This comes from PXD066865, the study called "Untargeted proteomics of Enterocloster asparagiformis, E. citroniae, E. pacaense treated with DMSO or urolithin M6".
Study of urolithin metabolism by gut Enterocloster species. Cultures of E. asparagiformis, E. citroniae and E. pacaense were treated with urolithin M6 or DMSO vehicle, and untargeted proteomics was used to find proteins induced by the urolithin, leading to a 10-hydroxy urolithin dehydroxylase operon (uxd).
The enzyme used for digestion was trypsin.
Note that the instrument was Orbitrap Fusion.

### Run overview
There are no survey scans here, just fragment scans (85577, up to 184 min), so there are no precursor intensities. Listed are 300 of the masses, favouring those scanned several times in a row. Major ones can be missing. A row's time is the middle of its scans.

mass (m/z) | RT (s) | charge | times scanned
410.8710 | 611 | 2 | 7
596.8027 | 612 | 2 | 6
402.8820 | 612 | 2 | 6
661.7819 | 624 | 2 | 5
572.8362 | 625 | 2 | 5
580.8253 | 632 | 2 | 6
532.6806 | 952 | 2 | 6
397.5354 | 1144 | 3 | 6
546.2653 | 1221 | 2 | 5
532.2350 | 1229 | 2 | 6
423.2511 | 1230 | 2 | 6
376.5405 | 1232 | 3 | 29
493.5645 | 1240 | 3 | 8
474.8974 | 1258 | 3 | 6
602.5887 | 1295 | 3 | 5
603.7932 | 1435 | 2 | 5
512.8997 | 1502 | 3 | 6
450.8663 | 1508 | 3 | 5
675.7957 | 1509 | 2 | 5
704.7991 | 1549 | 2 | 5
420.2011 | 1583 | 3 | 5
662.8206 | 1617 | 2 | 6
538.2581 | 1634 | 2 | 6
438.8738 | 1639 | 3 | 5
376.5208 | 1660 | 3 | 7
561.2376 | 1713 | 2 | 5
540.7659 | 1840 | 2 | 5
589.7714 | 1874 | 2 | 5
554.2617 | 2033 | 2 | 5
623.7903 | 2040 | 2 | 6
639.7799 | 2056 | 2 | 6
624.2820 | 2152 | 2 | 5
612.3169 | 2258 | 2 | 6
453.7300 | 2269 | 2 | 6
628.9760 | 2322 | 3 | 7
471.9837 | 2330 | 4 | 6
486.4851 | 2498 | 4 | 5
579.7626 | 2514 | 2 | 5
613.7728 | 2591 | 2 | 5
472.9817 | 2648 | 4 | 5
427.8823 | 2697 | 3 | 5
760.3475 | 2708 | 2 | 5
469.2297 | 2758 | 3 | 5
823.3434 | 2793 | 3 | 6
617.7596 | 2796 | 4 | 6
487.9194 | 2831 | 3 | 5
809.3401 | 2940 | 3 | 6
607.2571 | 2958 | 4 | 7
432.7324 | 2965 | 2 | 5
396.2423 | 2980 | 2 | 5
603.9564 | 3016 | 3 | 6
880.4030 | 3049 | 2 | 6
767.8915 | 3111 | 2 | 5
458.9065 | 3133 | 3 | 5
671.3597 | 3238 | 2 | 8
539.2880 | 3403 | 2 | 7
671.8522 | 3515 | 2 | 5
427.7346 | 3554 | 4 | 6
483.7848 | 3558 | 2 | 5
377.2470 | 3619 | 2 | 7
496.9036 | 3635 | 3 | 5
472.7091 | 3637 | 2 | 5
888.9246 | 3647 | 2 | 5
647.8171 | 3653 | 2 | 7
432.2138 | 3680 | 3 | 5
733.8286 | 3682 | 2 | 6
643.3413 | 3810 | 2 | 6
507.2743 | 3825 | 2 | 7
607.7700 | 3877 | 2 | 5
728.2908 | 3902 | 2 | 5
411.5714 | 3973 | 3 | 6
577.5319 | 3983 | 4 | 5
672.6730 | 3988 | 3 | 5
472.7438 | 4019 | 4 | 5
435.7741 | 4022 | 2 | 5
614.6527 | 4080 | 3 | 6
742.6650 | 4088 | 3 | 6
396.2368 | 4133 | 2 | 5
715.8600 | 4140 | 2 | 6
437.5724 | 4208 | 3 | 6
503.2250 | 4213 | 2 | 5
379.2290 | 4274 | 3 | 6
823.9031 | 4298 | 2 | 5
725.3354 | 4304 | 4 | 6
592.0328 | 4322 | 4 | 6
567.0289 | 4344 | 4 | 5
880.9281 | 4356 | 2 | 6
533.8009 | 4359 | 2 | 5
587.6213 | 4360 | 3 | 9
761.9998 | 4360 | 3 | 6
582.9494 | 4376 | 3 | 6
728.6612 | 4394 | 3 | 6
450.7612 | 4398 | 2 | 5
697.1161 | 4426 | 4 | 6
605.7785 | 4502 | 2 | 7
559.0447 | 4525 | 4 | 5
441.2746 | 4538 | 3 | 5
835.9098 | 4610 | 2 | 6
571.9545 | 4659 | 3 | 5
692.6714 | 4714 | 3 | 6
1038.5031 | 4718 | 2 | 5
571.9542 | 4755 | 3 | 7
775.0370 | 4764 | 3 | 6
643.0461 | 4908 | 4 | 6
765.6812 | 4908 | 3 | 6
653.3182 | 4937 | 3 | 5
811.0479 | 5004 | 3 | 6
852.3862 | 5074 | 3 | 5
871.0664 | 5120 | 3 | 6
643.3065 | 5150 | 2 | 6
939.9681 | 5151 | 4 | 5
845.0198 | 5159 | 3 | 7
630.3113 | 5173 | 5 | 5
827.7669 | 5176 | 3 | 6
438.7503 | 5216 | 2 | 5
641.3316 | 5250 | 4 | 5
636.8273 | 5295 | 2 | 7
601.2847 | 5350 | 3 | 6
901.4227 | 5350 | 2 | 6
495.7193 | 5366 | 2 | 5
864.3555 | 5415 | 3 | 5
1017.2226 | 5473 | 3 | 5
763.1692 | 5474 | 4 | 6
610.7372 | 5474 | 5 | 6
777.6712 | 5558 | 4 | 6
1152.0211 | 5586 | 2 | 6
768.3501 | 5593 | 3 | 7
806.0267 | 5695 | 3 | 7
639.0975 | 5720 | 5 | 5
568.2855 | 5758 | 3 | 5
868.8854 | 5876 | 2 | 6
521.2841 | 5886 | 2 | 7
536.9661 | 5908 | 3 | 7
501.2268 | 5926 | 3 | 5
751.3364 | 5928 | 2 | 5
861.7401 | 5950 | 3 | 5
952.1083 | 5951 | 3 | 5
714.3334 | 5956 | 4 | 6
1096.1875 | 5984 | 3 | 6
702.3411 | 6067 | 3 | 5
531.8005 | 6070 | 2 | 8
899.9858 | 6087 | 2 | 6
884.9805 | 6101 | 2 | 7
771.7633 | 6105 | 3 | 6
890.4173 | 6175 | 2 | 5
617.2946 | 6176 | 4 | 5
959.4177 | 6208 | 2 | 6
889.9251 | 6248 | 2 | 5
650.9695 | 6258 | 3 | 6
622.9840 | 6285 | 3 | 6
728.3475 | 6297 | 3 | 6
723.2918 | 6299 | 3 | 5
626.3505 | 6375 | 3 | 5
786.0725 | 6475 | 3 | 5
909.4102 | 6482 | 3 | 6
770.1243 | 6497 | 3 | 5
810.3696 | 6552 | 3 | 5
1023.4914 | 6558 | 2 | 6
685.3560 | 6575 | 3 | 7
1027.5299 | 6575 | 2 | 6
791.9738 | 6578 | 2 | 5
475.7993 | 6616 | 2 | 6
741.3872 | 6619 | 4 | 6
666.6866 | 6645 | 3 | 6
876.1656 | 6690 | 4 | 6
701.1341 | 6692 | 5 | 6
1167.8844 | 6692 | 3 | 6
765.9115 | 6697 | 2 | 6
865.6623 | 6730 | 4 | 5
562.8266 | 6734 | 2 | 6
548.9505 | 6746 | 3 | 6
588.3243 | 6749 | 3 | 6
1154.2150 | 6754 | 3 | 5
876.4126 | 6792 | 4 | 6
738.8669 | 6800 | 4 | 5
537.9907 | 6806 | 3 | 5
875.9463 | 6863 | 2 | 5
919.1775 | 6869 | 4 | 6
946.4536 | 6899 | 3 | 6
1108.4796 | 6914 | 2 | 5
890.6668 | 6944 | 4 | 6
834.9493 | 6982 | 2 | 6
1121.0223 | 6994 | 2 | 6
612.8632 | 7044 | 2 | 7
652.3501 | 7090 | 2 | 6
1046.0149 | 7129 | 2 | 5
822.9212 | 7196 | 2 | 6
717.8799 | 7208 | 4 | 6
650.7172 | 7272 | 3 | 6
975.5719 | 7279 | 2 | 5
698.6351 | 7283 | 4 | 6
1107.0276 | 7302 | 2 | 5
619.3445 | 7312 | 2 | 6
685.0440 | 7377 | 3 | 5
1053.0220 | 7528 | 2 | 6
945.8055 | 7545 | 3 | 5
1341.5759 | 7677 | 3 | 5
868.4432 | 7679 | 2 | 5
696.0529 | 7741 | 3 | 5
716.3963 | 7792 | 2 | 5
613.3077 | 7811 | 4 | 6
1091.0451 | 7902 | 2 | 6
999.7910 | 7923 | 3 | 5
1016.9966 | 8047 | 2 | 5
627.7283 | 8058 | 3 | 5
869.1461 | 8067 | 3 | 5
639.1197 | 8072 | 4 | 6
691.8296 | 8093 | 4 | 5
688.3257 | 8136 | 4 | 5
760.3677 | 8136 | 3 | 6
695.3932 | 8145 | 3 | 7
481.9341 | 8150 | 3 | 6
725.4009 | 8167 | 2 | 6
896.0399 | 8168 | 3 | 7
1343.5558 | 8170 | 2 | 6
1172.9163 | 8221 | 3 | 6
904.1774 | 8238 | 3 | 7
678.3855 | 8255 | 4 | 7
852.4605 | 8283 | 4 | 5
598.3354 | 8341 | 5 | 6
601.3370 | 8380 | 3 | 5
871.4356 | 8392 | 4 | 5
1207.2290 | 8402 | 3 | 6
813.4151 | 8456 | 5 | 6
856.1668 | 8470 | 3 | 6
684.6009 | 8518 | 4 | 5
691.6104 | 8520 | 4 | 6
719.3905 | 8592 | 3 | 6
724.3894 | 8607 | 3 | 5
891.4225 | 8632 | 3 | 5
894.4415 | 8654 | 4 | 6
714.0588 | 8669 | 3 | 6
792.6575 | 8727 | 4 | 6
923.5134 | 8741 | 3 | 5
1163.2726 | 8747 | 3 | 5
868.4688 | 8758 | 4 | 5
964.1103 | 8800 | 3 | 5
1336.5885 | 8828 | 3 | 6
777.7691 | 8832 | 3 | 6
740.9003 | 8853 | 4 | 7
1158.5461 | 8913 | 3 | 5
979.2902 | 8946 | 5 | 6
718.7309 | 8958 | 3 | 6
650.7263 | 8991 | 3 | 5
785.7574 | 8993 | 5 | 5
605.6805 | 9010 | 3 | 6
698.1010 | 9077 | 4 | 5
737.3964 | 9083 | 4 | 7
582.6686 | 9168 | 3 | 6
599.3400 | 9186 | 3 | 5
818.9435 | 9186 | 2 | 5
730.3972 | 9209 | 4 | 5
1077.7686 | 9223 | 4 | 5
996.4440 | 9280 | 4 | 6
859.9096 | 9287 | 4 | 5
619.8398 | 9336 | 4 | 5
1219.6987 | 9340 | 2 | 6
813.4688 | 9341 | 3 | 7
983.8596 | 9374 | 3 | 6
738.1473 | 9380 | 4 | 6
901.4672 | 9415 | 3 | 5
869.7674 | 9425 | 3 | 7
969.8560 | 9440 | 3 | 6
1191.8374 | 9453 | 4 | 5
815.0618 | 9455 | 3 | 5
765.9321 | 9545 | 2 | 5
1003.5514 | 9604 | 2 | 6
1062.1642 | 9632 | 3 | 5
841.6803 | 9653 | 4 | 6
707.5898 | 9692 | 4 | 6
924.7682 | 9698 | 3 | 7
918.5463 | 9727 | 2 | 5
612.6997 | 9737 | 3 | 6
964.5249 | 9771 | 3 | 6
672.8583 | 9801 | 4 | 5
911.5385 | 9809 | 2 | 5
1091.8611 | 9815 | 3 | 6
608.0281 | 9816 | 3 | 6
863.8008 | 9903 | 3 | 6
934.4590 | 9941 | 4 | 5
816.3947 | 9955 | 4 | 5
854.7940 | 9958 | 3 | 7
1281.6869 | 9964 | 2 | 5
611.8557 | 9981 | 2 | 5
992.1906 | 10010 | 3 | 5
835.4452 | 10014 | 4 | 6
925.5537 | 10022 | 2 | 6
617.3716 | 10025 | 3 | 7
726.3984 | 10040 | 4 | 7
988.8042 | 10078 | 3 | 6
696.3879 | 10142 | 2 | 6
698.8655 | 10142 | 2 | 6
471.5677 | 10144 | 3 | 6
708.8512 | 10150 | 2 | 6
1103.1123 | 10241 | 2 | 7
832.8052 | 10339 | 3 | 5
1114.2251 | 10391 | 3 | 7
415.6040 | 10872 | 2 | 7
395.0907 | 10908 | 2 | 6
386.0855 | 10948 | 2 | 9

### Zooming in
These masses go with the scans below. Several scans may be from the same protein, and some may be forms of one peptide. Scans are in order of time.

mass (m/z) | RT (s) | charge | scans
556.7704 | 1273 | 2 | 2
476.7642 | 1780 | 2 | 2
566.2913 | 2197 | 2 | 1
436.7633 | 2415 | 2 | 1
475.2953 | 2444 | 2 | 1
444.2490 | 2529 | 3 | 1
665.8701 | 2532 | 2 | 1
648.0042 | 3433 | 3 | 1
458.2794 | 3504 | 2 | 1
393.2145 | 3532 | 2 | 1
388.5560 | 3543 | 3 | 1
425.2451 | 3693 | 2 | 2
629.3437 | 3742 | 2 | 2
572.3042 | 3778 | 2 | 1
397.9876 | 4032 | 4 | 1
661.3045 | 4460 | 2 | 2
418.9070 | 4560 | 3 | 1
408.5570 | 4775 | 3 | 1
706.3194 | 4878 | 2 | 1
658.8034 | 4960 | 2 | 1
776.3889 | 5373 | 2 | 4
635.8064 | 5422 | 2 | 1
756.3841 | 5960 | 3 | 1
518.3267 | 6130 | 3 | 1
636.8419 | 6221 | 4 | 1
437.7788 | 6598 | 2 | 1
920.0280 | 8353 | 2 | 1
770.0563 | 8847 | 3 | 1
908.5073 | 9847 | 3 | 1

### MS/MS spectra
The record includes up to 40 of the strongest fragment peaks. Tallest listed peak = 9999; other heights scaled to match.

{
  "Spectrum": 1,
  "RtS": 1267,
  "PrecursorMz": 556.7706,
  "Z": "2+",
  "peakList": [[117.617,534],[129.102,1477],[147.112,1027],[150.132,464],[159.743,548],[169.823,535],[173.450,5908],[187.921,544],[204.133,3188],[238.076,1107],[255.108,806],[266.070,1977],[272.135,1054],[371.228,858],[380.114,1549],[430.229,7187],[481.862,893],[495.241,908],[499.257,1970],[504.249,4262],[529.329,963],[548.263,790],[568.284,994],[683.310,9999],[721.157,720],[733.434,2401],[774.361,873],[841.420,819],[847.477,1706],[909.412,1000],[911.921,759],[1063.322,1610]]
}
Peak annotations: 147.112 y1, 204.133 y2, 430.229 y4, 499.257 y9++, 272.135 b2, 568.284 b5, 683.310 b6, 909.412 b8, 129.102 y1-H2O, 255.108 b2-NH3, 548.263 precursor-NH3++
Matches:
- DRPAQDPEGK, probability 0.99

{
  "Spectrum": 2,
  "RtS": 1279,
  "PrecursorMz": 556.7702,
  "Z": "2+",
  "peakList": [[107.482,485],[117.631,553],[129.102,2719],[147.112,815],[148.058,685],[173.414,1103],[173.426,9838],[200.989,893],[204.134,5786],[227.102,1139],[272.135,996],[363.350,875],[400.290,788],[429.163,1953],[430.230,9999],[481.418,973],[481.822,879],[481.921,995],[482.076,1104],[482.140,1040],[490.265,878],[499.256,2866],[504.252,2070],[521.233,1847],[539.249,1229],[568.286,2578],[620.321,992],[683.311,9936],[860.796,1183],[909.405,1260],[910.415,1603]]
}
The same precursor as scan 1 and at about the same time. Shared peaks include that scan's b2, b5, b6, b8, y1, y2, y4 and y9++.
Peak annotations: 147.112 y1, 204.134 y2, 430.230 y4, 499.256 y9++, 272.135 b2, 568.286 b5, 683.311 b6, 909.405 b8, 129.102 y1-H2O, 227.102 internal-PE
Matches:
- DRPAQDPEGK, probability 0.99

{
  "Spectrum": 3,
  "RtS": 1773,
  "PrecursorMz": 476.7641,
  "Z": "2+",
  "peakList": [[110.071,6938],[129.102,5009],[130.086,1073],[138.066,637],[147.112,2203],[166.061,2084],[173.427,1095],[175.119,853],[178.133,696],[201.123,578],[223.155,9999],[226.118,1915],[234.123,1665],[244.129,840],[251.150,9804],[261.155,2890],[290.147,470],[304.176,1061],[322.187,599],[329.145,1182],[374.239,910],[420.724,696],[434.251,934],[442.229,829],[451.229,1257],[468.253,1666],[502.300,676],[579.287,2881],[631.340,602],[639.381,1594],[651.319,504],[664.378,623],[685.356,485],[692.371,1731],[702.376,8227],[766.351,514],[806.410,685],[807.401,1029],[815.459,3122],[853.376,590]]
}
Peak annotations: 147.112 y1, 261.155 y2, 374.239 y3, 502.300 y4, 631.340 y5, 702.376 y6, 815.459 y7, 251.150 b2, 322.187 b3, 451.229 b4, 226.118 b4++, 579.287 b5, 290.147 b5++, 692.371 b6, 806.410 b7, 129.102 y1-H2O, 130.086 y1-NH3, 244.129 y2-NH3, 685.356 y6-NH3, 304.176 b3-H2O, 223.155 a2, 664.378 a6, 468.253 precursor-NH3++, 329.145 internal-AEQ, 442.229 internal-IAEQ, 110.071 immonium H
Matches:
- HIAEQLNK, probability 0.99

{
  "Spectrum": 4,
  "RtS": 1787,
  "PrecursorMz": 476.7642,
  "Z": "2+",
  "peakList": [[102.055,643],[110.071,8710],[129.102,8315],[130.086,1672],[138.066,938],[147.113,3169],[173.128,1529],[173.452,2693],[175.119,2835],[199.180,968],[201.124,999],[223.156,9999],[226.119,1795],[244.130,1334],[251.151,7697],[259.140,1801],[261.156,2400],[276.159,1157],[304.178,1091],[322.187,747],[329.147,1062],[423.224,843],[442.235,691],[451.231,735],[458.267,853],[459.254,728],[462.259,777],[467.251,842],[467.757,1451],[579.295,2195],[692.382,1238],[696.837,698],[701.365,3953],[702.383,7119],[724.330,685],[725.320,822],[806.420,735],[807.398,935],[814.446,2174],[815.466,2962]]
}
Same precursor as scan 3 and at about the same time. Recurring here: that scan's b4++, b5, b6, b7, y1, y2, y6 and y7.
Peak annotations: 147.113 y1, 261.156 y2, 702.383 y6, 815.466 y7, 251.151 b2, 322.187 b3, 451.231 b4, 226.119 b4++, 579.295 b5, 692.382 b6, 806.420 b7, 129.102 y1-H2O, 130.086 y1-NH3, 244.130 y2-NH3, 304.178 b3-H2O, 223.156 a2, 467.757 precursor-H2O++, 329.147 internal-AEQ, 102.055 immonium E, 110.071 immonium H
Matches:
- HIAEQLNK, probability 0.99

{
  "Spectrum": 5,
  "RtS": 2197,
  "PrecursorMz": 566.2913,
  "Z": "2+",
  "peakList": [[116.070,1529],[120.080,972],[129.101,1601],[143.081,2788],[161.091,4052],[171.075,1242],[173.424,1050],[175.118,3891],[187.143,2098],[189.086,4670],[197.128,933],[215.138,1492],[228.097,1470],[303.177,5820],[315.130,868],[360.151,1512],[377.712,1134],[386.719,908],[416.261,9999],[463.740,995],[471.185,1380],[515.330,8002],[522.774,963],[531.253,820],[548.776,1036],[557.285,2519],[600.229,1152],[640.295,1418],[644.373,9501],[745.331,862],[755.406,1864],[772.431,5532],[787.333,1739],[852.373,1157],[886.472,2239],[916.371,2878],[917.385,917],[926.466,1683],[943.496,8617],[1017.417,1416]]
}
Peak annotations: 175.118 y1, 303.177 y2, 416.261 y3, 515.330 y4, 644.373 y5, 772.431 y6, 386.719 y6++, 886.472 y7, 943.496 y8, 522.774 y9++, 189.086 b2, 360.151 b4, 755.406 y6-NH3, 377.712 y6-H2O++, 926.466 y8-NH3, 463.740 y8-NH3++, 171.075 b2-H2O, 228.097 b3-H2O, 471.185 b5-NH3, 600.229 b6-NH3, 161.091 a2, 557.285 precursor-H2O++
Matches:
- STGNQEVIQR, probability 0.99
Another precursor seems to contribute: LTEM[+15.9949]YNSEK [z=2] - 215.138 b2, 640.295 y5, 787.333 y6, 916.371 y7, 1017.417 y8

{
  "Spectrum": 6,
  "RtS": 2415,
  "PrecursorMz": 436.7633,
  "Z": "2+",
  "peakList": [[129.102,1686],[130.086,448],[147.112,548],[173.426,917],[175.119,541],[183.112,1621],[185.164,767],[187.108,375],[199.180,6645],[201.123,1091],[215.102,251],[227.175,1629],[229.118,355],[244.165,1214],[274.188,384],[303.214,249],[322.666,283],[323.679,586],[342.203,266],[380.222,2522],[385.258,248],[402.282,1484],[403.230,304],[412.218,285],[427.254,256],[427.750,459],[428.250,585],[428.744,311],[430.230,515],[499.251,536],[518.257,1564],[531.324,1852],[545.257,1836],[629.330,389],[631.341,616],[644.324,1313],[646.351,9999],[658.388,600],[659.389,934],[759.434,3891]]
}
Peak annotations: 147.112 y1, 303.214 y2, 402.282 y3, 531.324 y4, 646.351 y5, 323.679 y5++, 759.434 y6, 380.222 y6++, 227.175 b2, 342.203 b3, 129.102 y1-H2O, 130.086 y1-NH3, 385.258 y3-NH3, 629.330 y5-NH3, 199.180 a2, 428.250 precursor-NH3++, 201.123 internal-LD-CO, 229.118 internal-LD
Matches:
- ILDEVRK, probability 0.99

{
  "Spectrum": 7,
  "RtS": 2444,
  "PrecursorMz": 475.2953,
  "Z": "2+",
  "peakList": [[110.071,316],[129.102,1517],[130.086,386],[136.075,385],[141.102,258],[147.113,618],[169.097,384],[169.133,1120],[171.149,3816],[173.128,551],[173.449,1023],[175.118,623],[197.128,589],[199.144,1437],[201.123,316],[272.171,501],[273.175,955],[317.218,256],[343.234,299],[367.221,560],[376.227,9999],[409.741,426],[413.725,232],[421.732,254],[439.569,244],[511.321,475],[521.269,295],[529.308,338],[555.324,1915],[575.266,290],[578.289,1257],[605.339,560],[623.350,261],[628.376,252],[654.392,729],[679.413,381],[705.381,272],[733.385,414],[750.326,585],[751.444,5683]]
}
Peak annotations: 147.113 y1, 317.218 y3, 555.324 y5, 654.392 y6, 751.444 y7, 376.227 y7++, 199.144 b2, 129.102 y1-H2O, 130.086 y1-NH3, 367.221 y7-H2O++, 171.149 a2, 169.133 internal-VP-CO, 173.128 internal-VT-CO, 197.128 internal-VP, 201.123 internal-VT, 605.339 internal-PVTHGL, 110.071 immonium H
Matches:
- VVPVTHGLK, probability 0.90

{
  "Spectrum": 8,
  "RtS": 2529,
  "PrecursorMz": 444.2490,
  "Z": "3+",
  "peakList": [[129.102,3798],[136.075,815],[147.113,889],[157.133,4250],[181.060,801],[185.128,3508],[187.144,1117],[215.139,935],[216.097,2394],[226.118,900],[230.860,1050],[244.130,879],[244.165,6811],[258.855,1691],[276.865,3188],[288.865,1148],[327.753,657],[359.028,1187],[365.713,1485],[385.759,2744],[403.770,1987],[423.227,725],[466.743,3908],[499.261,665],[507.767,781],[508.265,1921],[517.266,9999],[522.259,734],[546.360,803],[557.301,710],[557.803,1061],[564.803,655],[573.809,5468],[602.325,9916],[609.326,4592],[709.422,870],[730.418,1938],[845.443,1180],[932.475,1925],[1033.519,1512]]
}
Peak annotations: 602.325 y5, 730.418 y6, 365.713 y6++, 845.443 y7, 423.227 y7++, 932.475 y8, 466.743 y8++, 1033.519 y9, 517.266 y9++, 573.809 y10++, 609.326 y11++, 185.128 b2, 508.265 y9-H2O++, 564.803 y10-H2O++, 157.133 a2, 187.144 internal-IT-CO, 215.139 internal-IT, 226.118 internal-PQ, 244.130 internal-DK
Matches:
- IAITSDKPQTTR, probability 0.99

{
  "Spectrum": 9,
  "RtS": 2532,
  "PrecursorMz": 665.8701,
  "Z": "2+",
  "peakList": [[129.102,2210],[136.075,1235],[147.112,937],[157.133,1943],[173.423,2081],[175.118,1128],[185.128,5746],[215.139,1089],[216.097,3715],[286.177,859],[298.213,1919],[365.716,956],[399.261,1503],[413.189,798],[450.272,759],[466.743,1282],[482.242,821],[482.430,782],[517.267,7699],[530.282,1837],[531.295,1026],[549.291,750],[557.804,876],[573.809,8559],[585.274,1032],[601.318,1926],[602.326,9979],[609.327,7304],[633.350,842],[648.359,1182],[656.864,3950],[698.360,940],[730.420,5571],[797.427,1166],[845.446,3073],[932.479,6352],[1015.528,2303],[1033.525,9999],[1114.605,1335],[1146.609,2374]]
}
Same neutral mass as scan 8, in a different charge state and at about the same time. Shared peaks include that scan's y6++, y7, y8, y8++, y9, y9++, y10++ and y11++.
Peak annotations: 175.118 y1, 602.326 y5, 730.420 y6, 365.716 y6++, 845.446 y7, 932.479 y8, 466.743 y8++, 1033.525 y9, 517.267 y9++, 1146.609 y10, 573.809 y10++, 609.327 y11++, 185.128 b2, 298.213 b3, 399.261 b4, 601.318 b6, 157.133 a2, 656.864 precursor-H2O++, 215.139 internal-IT, 286.177 internal-AIT
Matches:
- IAITSDKPQTTR, probability 0.99

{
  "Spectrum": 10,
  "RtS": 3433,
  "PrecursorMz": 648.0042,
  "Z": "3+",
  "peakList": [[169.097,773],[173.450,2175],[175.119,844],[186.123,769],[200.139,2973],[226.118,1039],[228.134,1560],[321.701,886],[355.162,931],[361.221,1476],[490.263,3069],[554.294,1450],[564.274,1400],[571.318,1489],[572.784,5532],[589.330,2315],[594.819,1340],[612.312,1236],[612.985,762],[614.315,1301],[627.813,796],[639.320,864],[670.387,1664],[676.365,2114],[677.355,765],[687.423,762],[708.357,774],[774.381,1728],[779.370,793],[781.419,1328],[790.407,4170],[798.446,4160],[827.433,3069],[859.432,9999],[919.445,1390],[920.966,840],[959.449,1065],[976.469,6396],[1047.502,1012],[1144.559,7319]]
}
Peak annotations: 175.119 y1, 361.221 y3, 490.263 y4, 589.330 y5, 676.365 y6, 790.407 y7, 919.445 y8, 976.469 y9, 1047.502 y10, 1144.559 y11, 572.784 y11++, 186.123 b2, 571.318 b6, 670.387 b7, 798.446 b8, 959.449 y9-NH3, 564.274 y11-NH3++, 627.813 y12-H2O++, 169.097 b2-NH3, 554.294 b6-NH3, 781.419 b8-NH3, 200.139 internal-VQ-CO, 226.118 internal-QP, 228.134 internal-VQ, 355.162 internal-PAGE
Matches:
- GKLTGNVQPAGENSVESVR, probability 0.99

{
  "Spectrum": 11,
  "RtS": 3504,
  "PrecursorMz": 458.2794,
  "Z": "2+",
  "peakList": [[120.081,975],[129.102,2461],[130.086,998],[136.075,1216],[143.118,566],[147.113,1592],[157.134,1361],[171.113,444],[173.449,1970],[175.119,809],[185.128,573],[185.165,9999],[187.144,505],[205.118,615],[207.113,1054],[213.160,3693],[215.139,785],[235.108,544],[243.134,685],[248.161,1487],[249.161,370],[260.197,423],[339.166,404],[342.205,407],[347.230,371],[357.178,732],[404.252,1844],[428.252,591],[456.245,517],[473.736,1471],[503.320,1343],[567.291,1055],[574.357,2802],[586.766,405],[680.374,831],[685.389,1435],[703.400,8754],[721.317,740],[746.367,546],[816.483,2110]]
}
Peak annotations: 147.113 y1, 248.161 y2, 347.230 y3, 404.252 y4, 503.320 y5, 574.357 y6, 703.400 y7, 816.483 y8, 213.160 b2, 342.205 b3, 129.102 y1-H2O, 130.086 y1-NH3, 685.389 y7-H2O, 185.165 a2, 143.118 internal-AV-CO, 171.113 internal-AV, 215.139 internal-LE-CO, 243.134 internal-LE, 357.178 internal-EAVG
Matches:
- VLEAVGVTK, probability 0.99

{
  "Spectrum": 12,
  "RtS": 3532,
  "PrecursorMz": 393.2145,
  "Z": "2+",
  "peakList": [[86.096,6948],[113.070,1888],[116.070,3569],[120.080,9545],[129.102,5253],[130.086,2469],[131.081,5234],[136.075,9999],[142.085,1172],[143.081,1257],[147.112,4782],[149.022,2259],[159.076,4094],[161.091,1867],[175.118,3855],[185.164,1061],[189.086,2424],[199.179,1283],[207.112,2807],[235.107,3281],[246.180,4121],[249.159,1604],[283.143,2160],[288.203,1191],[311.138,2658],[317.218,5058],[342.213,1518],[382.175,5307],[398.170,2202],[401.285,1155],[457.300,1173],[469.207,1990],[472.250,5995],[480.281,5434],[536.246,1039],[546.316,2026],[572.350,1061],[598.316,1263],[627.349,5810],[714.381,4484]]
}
Peak annotations: 147.112 y1, 246.180 y2, 317.218 y3, 480.281 y4, 627.349 y5, 714.381 y6, 159.076 b2, 469.207 b4, 129.102 y1-H2O, 130.086 y1-NH3, 131.081 a2, 207.112 internal-SF-CO, 235.107 internal-SF, 283.143 internal-FY-CO, 311.138 internal-FY, 382.175 internal-FYA, 398.170 internal-SFY, 120.080 immonium F, 136.075 immonium Y
Matches:
- ASFYAVK, probability 0.98

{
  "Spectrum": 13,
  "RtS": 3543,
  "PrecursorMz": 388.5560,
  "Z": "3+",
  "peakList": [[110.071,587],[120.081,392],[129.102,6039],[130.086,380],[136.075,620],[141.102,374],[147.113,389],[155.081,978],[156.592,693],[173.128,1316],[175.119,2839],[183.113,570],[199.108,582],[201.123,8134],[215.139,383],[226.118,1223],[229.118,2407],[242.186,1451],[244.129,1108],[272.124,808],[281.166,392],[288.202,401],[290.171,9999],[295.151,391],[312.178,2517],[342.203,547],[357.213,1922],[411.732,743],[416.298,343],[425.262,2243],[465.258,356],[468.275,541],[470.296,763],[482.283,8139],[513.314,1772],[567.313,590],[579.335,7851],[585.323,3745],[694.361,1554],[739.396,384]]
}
Peak annotations: 175.119 y1, 312.178 y2, 156.592 y2++, 425.262 y3, 482.283 y4, 579.335 y5, 290.171 y5++, 694.361 y6, 411.732 y7++, 468.275 y8++, 229.118 b2, 342.203 b3, 470.296 b4, 585.323 b5, 739.396 b7, 295.151 y2-NH3, 465.258 y4-NH3, 567.313 b5-H2O, 201.123 a2, 155.081 internal-PG, 242.186 internal-LK, 244.129 internal-KD, 357.213 internal-LKD, 110.071 immonium H
Matches:
- DLLKDPGLHR, probability 0.99

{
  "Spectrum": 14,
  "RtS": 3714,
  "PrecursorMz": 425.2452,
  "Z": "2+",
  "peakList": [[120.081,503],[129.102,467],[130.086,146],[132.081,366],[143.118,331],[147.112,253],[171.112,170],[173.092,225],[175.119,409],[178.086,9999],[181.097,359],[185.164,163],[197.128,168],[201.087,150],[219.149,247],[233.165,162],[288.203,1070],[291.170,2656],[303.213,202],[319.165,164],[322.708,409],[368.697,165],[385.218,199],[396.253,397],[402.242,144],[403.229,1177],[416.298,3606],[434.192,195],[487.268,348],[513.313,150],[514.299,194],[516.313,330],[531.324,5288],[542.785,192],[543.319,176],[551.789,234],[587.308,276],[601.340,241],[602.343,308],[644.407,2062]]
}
Peak annotations: none
Matches: unassigned

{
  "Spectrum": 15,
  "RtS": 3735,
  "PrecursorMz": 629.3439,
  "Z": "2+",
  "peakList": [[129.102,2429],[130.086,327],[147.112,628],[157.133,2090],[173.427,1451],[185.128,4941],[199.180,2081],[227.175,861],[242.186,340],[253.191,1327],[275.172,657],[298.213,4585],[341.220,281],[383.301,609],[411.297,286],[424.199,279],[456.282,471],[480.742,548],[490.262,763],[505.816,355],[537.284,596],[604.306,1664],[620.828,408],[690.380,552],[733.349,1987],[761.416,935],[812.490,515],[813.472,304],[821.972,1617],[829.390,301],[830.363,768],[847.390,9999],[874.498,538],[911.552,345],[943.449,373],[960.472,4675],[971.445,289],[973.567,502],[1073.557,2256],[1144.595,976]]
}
Peak annotations: 147.112 y1, 275.172 y3, 490.262 y5, 604.306 y6, 733.349 y7, 847.390 y8, 424.199 y8++, 960.472 y9, 480.742 y9++, 1073.557 y10, 537.284 y10++, 1144.595 y11, 185.128 b2, 298.213 b3, 411.297 b4, 129.102 y1-H2O, 130.086 y1-NH3, 830.363 y8-NH3, 943.449 y9-NH3, 157.133 a2, 383.301 a4, 620.828 precursor-NH3++, 199.180 internal-LI-CO, 227.175 internal-LI, 341.220 internal-LIN
Matches:
- IALINENSQGAK, probability 0.99

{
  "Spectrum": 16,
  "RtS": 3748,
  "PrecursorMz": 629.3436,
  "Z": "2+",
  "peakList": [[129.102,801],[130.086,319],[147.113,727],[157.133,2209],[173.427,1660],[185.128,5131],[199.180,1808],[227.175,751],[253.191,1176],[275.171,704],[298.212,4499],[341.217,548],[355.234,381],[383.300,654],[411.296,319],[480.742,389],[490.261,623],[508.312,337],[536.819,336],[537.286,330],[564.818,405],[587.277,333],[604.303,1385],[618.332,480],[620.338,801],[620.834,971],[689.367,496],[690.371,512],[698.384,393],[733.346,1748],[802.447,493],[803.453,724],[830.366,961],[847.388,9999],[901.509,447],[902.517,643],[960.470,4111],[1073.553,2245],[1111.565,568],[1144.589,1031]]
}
The same precursor as scan 15 and at about the same time. Shared peaks include that scan's y6, y7, y8, y9, y9++, y10, y10++ and y11.
Peak annotations: 147.113 y1, 275.171 y3, 490.261 y5, 604.303 y6, 733.346 y7, 847.388 y8, 960.470 y9, 480.742 y9++, 1073.553 y10, 537.286 y10++, 1144.589 y11, 185.128 b2, 298.212 b3, 411.296 b4, 1111.565 b11, 129.102 y1-H2O, 130.086 y1-NH3, 587.277 y6-NH3, 830.366 y8-NH3, 508.312 b5-NH3, 157.133 a2, 383.300 a4, 620.338 precursor-H2O++, 620.834 precursor-NH3++, 199.180 internal-LI-CO, 227.175 internal-LI, 341.217 internal-LIN
Matches:
- IALINENSQGAK, probability 0.99
Another precursor seems to contribute: AIGIVLAGGNSKR [z=2] - 355.234 b4, 618.332 y6, 689.367 y7, 802.447 y8

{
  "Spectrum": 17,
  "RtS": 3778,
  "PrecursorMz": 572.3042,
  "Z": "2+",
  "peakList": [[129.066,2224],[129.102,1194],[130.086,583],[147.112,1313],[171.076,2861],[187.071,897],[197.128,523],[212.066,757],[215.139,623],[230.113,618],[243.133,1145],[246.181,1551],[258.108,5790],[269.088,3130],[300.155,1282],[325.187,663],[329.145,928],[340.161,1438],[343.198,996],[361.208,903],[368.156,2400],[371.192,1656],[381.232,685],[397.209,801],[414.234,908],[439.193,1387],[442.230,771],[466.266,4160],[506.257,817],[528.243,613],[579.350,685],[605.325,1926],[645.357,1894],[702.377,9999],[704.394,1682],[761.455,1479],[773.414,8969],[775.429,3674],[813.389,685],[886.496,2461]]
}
Peak annotations: 147.112 y1, 246.181 y2, 361.208 y3, 645.357 y6, 702.377 y7, 773.414 y8, 886.496 y9, 129.066 b2, 258.108 b3, 371.192 b4, 442.230 b5, 129.102 y1-H2O, 130.086 y1-NH3, 343.198 y3-H2O, 230.113 a3, 414.234 a5, 187.071 internal-GE, 215.139 internal-EL-CO, 243.133 internal-EL, 300.155 internal-GEL
Matches:
- AGELAGGNIDVK, probability 0.99

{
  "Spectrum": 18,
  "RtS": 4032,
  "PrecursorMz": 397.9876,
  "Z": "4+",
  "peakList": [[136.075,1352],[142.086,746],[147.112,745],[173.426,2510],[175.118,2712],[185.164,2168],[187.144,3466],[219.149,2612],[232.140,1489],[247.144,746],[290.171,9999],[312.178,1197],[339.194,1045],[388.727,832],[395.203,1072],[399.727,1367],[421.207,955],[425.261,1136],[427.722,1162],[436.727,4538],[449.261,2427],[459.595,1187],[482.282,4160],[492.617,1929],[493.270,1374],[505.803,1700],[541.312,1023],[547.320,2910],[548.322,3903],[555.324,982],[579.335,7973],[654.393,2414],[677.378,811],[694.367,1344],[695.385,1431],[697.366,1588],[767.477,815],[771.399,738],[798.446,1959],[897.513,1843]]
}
Relative to scan 13, this peptide measures about 425.28 Da heavier. Shared peaks include that scan's y1, y2, y3, y4, y5, y5++ and y6. Shifted by that mass: that scan's b2 to 654.393 (b6 here), b3 to 767.477 (b7 here).
Peak annotations: 175.118 y1, 312.178 y2, 425.261 y3, 482.282 y4, 579.335 y5, 290.171 y5++, 694.367 y6, 459.595 y12+++, 492.617 y13+++, 541.312 b5, 654.393 b6, 767.477 b7, 505.803 b9++, 185.164 a2
Matches:
- IVGRDLLKDPGLHR, probability 0.99

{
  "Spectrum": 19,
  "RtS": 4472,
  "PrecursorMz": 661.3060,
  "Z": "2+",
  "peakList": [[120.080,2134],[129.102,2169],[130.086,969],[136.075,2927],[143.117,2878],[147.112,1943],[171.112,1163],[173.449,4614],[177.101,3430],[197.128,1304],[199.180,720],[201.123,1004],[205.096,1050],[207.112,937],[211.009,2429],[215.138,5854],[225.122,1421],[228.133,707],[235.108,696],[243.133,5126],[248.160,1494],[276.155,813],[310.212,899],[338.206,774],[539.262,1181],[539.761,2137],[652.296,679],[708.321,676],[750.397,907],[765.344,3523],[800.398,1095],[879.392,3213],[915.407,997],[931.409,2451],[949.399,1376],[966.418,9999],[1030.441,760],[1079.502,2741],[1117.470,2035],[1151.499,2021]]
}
Peak annotations: 147.112 y1, 931.409 y8, 1151.499 y10, 171.112 b2, 228.133 b3, 129.102 y1-H2O, 130.086 y1-NH3, 201.123 y2-NH3, 143.117 a2, 652.296 precursor-H2O++, 120.080 immonium F, 136.075 immonium Y
Matches:
- AVGYSDSNYFAK, probability 0.90

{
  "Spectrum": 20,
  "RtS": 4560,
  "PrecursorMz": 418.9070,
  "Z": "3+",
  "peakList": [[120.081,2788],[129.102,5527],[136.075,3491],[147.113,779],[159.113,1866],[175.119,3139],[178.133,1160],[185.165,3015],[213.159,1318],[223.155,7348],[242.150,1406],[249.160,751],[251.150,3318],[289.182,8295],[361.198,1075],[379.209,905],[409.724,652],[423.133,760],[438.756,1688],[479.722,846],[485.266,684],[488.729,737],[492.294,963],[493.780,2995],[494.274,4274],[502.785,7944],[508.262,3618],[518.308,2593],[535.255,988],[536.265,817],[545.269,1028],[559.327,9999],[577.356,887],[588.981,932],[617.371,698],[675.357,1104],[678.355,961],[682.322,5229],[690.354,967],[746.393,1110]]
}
Peak annotations: 175.119 y1, 577.356 y4, 289.182 y4++, 438.756 y7++, 502.785 y8++, 559.327 y9++, 251.150 b2, 379.209 b3, 492.294 b4, 678.355 b6, 675.357 y5-NH3, 746.393 y6-NH3, 493.780 y8-H2O++, 494.274 y8-NH3++, 361.198 b3-H2O, 223.155 a2, 242.150 internal-IQ, 120.081 immonium F
Matches:
- HIQLADFVRR, probability 0.99

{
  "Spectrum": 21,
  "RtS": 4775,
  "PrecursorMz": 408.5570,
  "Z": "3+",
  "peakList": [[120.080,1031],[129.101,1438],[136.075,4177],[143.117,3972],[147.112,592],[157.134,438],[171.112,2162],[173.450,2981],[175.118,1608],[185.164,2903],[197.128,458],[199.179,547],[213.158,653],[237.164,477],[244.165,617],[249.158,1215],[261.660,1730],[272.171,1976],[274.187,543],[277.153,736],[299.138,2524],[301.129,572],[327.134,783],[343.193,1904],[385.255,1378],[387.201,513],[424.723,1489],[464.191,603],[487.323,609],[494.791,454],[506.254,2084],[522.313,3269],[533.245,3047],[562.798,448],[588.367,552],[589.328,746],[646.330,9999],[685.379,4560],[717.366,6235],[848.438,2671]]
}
Peak annotations: 175.118 y1, 272.171 y2, 385.255 y3, 522.313 y4, 261.660 y4++, 685.379 y5, 343.193 y5++, 848.438 y6, 424.723 y6++, 506.254 y7++, 562.798 y8++, 213.158 b2, 185.164 a2, 249.158 internal-LY-CO, 277.153 internal-LY, 299.138 internal-YY-CO, 301.129 internal-YH, 327.134 internal-YY, 464.191 internal-YYH, 136.075 immonium Y
Matches:
- VLYYYHIPR, probability 0.99

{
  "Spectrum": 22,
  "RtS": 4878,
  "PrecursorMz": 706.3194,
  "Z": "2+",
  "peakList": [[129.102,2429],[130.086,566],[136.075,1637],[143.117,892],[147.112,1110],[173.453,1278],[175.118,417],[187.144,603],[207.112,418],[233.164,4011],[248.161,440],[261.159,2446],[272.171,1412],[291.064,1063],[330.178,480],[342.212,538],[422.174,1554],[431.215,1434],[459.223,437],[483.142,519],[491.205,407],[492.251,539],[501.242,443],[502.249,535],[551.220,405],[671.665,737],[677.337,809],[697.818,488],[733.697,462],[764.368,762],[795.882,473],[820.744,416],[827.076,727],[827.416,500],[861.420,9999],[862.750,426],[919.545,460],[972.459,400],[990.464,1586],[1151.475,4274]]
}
Peak annotations: 175.118 y1, 272.171 y2, 492.251 y4, 677.337 y6, 764.368 y7, 861.420 y8, 431.215 y8++, 990.464 y9, 1151.475 y10, 261.159 b2, 422.174 b3, 551.220 b4, 972.459 y9-H2O, 233.164 a2, 291.064 internal-C[+58.0055]E, 136.075 immonium Y
Matches:
- LFC[+58.0055]EPSGQGYPR, probability 0.90

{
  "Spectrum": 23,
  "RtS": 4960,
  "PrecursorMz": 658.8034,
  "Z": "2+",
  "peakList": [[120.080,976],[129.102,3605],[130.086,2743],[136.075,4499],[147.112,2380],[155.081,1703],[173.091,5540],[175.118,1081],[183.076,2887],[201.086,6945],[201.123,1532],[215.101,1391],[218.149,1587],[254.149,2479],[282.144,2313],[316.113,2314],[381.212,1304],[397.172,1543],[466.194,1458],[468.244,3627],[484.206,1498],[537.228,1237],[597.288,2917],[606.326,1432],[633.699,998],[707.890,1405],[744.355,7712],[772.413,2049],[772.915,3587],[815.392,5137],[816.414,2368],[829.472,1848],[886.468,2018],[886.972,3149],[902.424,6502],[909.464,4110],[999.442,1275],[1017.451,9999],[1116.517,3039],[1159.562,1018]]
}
Peak annotations: 147.112 y1, 218.149 y2, 381.212 y3, 468.244 y4, 597.288 y5, 744.355 y6, 815.392 y7, 902.424 y8, 1017.451 y9, 1116.517 y10, 201.086 b2, 129.102 y1-H2O, 130.086 y1-NH3, 201.123 y2-NH3, 999.442 y9-H2O, 183.076 b2-H2O, 282.144 b3-H2O, 397.172 b4-H2O, 484.206 b5-H2O, 173.091 a2, 215.101 internal-VD, 120.080 immonium F, 136.075 immonium Y
Matches:
- EAVDSAFESYAK, probability 0.99

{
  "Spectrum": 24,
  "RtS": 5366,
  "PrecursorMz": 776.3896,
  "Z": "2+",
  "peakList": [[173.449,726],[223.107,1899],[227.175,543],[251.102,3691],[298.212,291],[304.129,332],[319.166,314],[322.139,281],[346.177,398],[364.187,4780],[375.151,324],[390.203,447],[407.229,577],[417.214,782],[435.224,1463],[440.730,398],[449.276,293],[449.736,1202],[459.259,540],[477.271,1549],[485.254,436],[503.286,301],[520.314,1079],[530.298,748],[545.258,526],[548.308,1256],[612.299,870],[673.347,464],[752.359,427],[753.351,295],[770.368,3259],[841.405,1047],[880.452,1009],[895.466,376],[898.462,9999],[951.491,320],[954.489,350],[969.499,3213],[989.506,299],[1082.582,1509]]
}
Peak annotations: none
Matches: none found

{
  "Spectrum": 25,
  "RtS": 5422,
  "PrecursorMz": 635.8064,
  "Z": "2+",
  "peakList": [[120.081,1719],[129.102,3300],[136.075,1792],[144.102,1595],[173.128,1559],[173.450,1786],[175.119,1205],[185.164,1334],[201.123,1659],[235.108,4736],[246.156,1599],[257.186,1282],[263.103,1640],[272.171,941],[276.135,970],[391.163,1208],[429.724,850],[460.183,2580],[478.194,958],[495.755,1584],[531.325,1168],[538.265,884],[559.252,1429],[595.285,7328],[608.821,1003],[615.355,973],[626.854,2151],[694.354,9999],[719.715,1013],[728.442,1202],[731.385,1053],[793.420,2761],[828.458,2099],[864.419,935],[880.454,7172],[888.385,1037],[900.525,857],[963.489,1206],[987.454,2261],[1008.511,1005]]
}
Peak annotations: 175.119 y1, 246.156 y2, 538.265 y4, 595.285 y5, 694.354 y6, 793.420 y7, 880.454 y8, 1008.511 y9, 263.103 b2, 391.163 b3, 478.194 b4, 495.755 y9-H2O++, 460.183 b4-H2O, 559.252 b5-H2O, 235.108 a2, 276.135 internal-FQ, 120.081 immonium F, 136.075 immonium Y
Matches:
- DFQSVVGYEAR, probability 0.99

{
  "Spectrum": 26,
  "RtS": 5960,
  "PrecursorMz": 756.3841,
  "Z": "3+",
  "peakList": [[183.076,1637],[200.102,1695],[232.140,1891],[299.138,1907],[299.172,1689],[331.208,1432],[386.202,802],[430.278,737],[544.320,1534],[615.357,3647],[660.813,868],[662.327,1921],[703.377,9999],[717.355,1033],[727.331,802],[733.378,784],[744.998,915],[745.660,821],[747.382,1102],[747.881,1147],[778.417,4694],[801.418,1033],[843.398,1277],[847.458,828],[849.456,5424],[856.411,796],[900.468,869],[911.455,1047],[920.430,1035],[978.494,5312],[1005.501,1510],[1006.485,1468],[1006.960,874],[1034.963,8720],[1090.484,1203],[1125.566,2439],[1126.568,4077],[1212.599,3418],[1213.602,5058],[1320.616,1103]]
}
Peak annotations: none
Matches: no confident match

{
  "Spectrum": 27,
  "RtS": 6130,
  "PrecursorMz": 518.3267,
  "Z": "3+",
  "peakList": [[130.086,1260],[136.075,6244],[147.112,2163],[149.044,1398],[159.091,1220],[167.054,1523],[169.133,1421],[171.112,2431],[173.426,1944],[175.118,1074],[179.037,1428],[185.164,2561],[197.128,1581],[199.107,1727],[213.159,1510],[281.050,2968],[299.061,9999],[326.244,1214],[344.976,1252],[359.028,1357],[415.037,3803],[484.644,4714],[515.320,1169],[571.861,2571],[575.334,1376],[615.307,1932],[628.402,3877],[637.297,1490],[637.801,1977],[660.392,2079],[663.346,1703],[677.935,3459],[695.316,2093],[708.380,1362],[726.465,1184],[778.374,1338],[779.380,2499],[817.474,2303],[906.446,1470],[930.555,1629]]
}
Peak annotations: 147.112 y1, 575.334 y5, 817.474 y7, 930.555 y8, 515.320 y9++, 571.861 y10++, 628.402 y11++, 677.935 y12++, 726.465 y13++, 484.644 y13+++, 199.107 b2, 130.086 y1-NH3, 171.112 a2, 326.244 internal-VIL
Matches:
- TPVILVINKIDTVK, probability 0.99

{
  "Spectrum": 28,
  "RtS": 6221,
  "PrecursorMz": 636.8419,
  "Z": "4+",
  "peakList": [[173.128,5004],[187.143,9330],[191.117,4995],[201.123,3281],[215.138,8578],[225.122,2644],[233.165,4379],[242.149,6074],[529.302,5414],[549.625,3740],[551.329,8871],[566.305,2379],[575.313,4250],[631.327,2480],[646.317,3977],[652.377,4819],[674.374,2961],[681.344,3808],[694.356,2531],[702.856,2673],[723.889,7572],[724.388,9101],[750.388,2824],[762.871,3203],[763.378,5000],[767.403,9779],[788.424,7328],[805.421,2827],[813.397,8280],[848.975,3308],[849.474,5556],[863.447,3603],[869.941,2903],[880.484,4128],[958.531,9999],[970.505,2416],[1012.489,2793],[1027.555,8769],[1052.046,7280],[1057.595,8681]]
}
Peak annotations: 551.329 y5, 652.377 y6, 767.403 y7, 880.484 y8, 1027.555 y9, 575.313 y15+++, 970.505 y17++, 1052.046 y18++, 242.149 b2, 646.317 b11++, 702.856 b12++, 225.122 b2-NH3
Matches:
- IQTVYTDERGQIIFLDTPGIHK, probability 0.99

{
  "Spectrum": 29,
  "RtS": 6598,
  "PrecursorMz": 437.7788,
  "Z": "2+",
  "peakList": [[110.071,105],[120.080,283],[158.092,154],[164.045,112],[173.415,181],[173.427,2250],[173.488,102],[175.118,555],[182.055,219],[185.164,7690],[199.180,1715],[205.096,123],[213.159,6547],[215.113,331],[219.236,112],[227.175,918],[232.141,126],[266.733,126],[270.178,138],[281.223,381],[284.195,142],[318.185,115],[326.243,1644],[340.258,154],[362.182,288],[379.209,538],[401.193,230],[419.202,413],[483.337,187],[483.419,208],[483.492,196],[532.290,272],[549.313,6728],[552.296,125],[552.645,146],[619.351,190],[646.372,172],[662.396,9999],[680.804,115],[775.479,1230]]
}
Peak annotations: 175.118 y1, 232.141 y2, 379.209 y3, 549.313 y5, 662.396 y6, 775.479 y7, 213.159 b2, 326.243 b3, 158.092 y1-NH3, 215.113 y2-NH3, 362.182 y3-NH3, 419.202 y4-NH3, 532.290 y5-NH3, 185.164 a2, 199.180 internal-LL-CO, 205.096 internal-GF, 227.175 internal-LL, 284.195 internal-LLG, 340.258 internal-LLL, 120.080 immonium F
Matches:
- VLLLGFGR, probability 0.99

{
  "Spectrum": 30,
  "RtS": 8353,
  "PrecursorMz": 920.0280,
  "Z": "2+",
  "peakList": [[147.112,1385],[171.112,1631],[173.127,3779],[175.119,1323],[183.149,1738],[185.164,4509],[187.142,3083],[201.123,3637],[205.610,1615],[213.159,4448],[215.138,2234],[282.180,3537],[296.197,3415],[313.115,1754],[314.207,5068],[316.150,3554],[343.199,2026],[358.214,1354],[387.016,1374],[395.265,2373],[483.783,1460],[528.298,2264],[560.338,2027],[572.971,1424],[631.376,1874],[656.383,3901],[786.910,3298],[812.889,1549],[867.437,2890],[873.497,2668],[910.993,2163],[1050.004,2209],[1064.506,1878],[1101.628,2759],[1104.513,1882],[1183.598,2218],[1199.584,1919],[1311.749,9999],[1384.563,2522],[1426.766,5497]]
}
Peak annotations: 147.112 y1, 560.338 y5, 631.376 y6, 873.497 y8, 1311.749 y12, 656.383 y12++, 1426.766 y13, 213.159 b2, 314.207 b3, 528.298 b5, 296.197 b3-H2O, 395.265 b4-H2O, 185.164 a2, 171.112 internal-AV, 173.127 internal-VT-CO, 201.123 internal-VT, 316.150 internal-TVD
Matches:
- IVTVDPLDLELAVNTVK, probability 0.99

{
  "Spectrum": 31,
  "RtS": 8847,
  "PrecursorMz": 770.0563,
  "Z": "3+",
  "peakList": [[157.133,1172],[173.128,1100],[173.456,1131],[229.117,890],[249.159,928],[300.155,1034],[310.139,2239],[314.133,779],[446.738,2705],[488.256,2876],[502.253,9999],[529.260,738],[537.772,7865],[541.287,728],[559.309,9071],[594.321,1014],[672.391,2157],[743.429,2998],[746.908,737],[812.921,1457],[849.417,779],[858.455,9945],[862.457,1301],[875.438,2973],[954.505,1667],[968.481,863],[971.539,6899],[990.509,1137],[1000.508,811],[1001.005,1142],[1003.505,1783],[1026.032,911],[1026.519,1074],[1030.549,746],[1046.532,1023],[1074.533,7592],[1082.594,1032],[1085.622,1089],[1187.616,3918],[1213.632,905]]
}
Peak annotations: none
Matches: no confident match

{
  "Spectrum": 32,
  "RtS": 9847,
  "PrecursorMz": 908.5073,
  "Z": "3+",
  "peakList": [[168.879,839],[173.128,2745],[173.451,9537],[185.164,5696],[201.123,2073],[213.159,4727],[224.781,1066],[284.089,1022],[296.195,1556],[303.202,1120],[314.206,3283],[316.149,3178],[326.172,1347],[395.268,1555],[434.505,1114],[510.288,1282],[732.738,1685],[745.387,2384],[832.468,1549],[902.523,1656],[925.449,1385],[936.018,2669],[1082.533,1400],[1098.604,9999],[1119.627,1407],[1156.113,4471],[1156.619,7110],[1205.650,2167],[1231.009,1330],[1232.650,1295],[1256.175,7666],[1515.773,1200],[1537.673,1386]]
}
Against scan 30, the neutral mass is about 884.46 Da heavier. The peaks in common include scan 30's b2 and b3. Moved by the same mass, divided by the ion's charge: scan 30's y12++ to 1098.604 (y21++ here).
Peak annotations: 303.202 y3, 936.018 y18++, 1098.604 y21++, 1156.113 y22++, 1205.650 y23++, 1256.175 y24++, 213.159 b2, 314.206 b3, 296.195 b3-H2O, 510.288 b5-H2O, 185.164 a2, 173.128 internal-VT-CO, 201.123 internal-VT, 316.149 internal-TVD, 326.172 internal-DPL, 1156.619 y22++ isotope
Matches:
- IVTVDPLDLELAVNTVKEVSGLDGVK, probability 0.60

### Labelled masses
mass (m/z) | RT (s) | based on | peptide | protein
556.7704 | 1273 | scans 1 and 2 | DRPAQDPEGK | SseB family protein (A0A3E2VMY2)
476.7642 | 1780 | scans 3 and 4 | HIAEQLNK | era
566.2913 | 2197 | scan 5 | STGNQEVIQR | SseB family protein (A0A3E2VMY2)
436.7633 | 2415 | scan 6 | ILDEVRK | Ribose 5-phosphate isomerase RpiB (A0A3E2V5J7)
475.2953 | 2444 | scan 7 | VVPVTHGLK | trpB
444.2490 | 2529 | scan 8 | IAITSDKPQTTR | era
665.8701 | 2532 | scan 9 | IAITSDKPQTTR | era
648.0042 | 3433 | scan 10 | GKLTGNVQPAGENSVESVR | iorA
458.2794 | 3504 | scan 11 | VLEAVGVTK | iorA
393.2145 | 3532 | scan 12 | ASFYAVK | iorA
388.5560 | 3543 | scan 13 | DLLKDPGLHR | uraA
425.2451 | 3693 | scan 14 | unassigned | -
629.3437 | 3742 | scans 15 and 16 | IALINENSQGAK | Ribose 5-phosphate isomerase RpiB (A0A3E2V5J7)
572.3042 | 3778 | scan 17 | AGELAGGNIDVK | SseB family protein (A0A3E2VMY2)
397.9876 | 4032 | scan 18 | IVGRDLLKDPGLHR | uraA
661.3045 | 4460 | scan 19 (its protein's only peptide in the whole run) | AVGYSDSNYFAK | Stage 0 sporulation protein A homolog (A0ABV1DDD3) (rests on one peptide)
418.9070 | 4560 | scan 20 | HIQLADFVRR | SseB family protein (A0A3E2VMY2)
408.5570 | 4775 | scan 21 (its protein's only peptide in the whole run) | VLYYYHIPR | HAD-IIB family hydrolase (A0A3E2VRX7) (rests on one peptide)
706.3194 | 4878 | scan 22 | LFC[+58.0055]EPSGQGYPR | Ribose 5-phosphate isomerase RpiB (A0A3E2V5J7)
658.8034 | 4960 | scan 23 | EAVDSAFESYAK | trpB
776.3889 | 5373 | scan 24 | unassigned | -
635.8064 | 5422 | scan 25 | DFQSVVGYEAR | trpB
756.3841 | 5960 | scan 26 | unassigned | -
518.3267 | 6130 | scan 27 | TPVILVINKIDTVK | era
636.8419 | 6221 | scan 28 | IQTVYTDERGQIIFLDTPGIHK | era
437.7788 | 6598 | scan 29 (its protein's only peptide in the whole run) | VLLLGFGR | murD (rests on one peptide)
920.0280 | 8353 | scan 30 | IVTVDPLDLELAVNTVK | iorA
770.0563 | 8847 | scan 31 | unassigned | -
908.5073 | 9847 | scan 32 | IVTVDPLDLELAVNTVKEVSGLDGVK (uncertain) | iorA, if the peptide is right

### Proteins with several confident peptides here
- Scans 1, 2, 5, 17 and 20: 4 peptides of SseB family protein (ABID13_003089, A0A3E2VMY2, Enterocloster citroniae). These scans cover residues 6-15, 59-70 and 104-123 of its 250 residues.
- Scans 3, 4, 8, 9, 27 and 28: 4 peptides of GTPase Era (era, A0A3E2VQT8, Enterocloster citroniae). These scans cover residues 34-45, 48-69, 108-115 and 118-131 of its 303 residues.
- Scans 6, 15, 16 and 22: 3 peptides of Ribose 5-phosphate isomerase RpiB (ABID13_003348, A0A3E2V5J7, Enterocloster citroniae). These scans cover residues 3-14, 134-145 and 157-163 of its 213 residues.
- Scans 7, 23 and 25: 3 peptides of Tryptophan synthase beta chain (trpB, A0A3E2VLP8, Enterocloster citroniae). These scans cover residues 165-173, 177-188 and 212-222 of its 405 residues.
- Scans 10, 11, 12 and 30: 4 peptides of Indolepyruvate oxidoreductase subunit IorA (iorA, C0CU10, [Clostridium] asparagiforme). These scans cover residues 313-331, 379-385 and 512-537 of its 620 residues. Scan 32 may belong here too.
- Scans 13 and 18: 2 peptides of Uracil permease (uraA, A0A3E2VRM9, Enterocloster citroniae). These scans cover residues 254-267 of its 421 residues.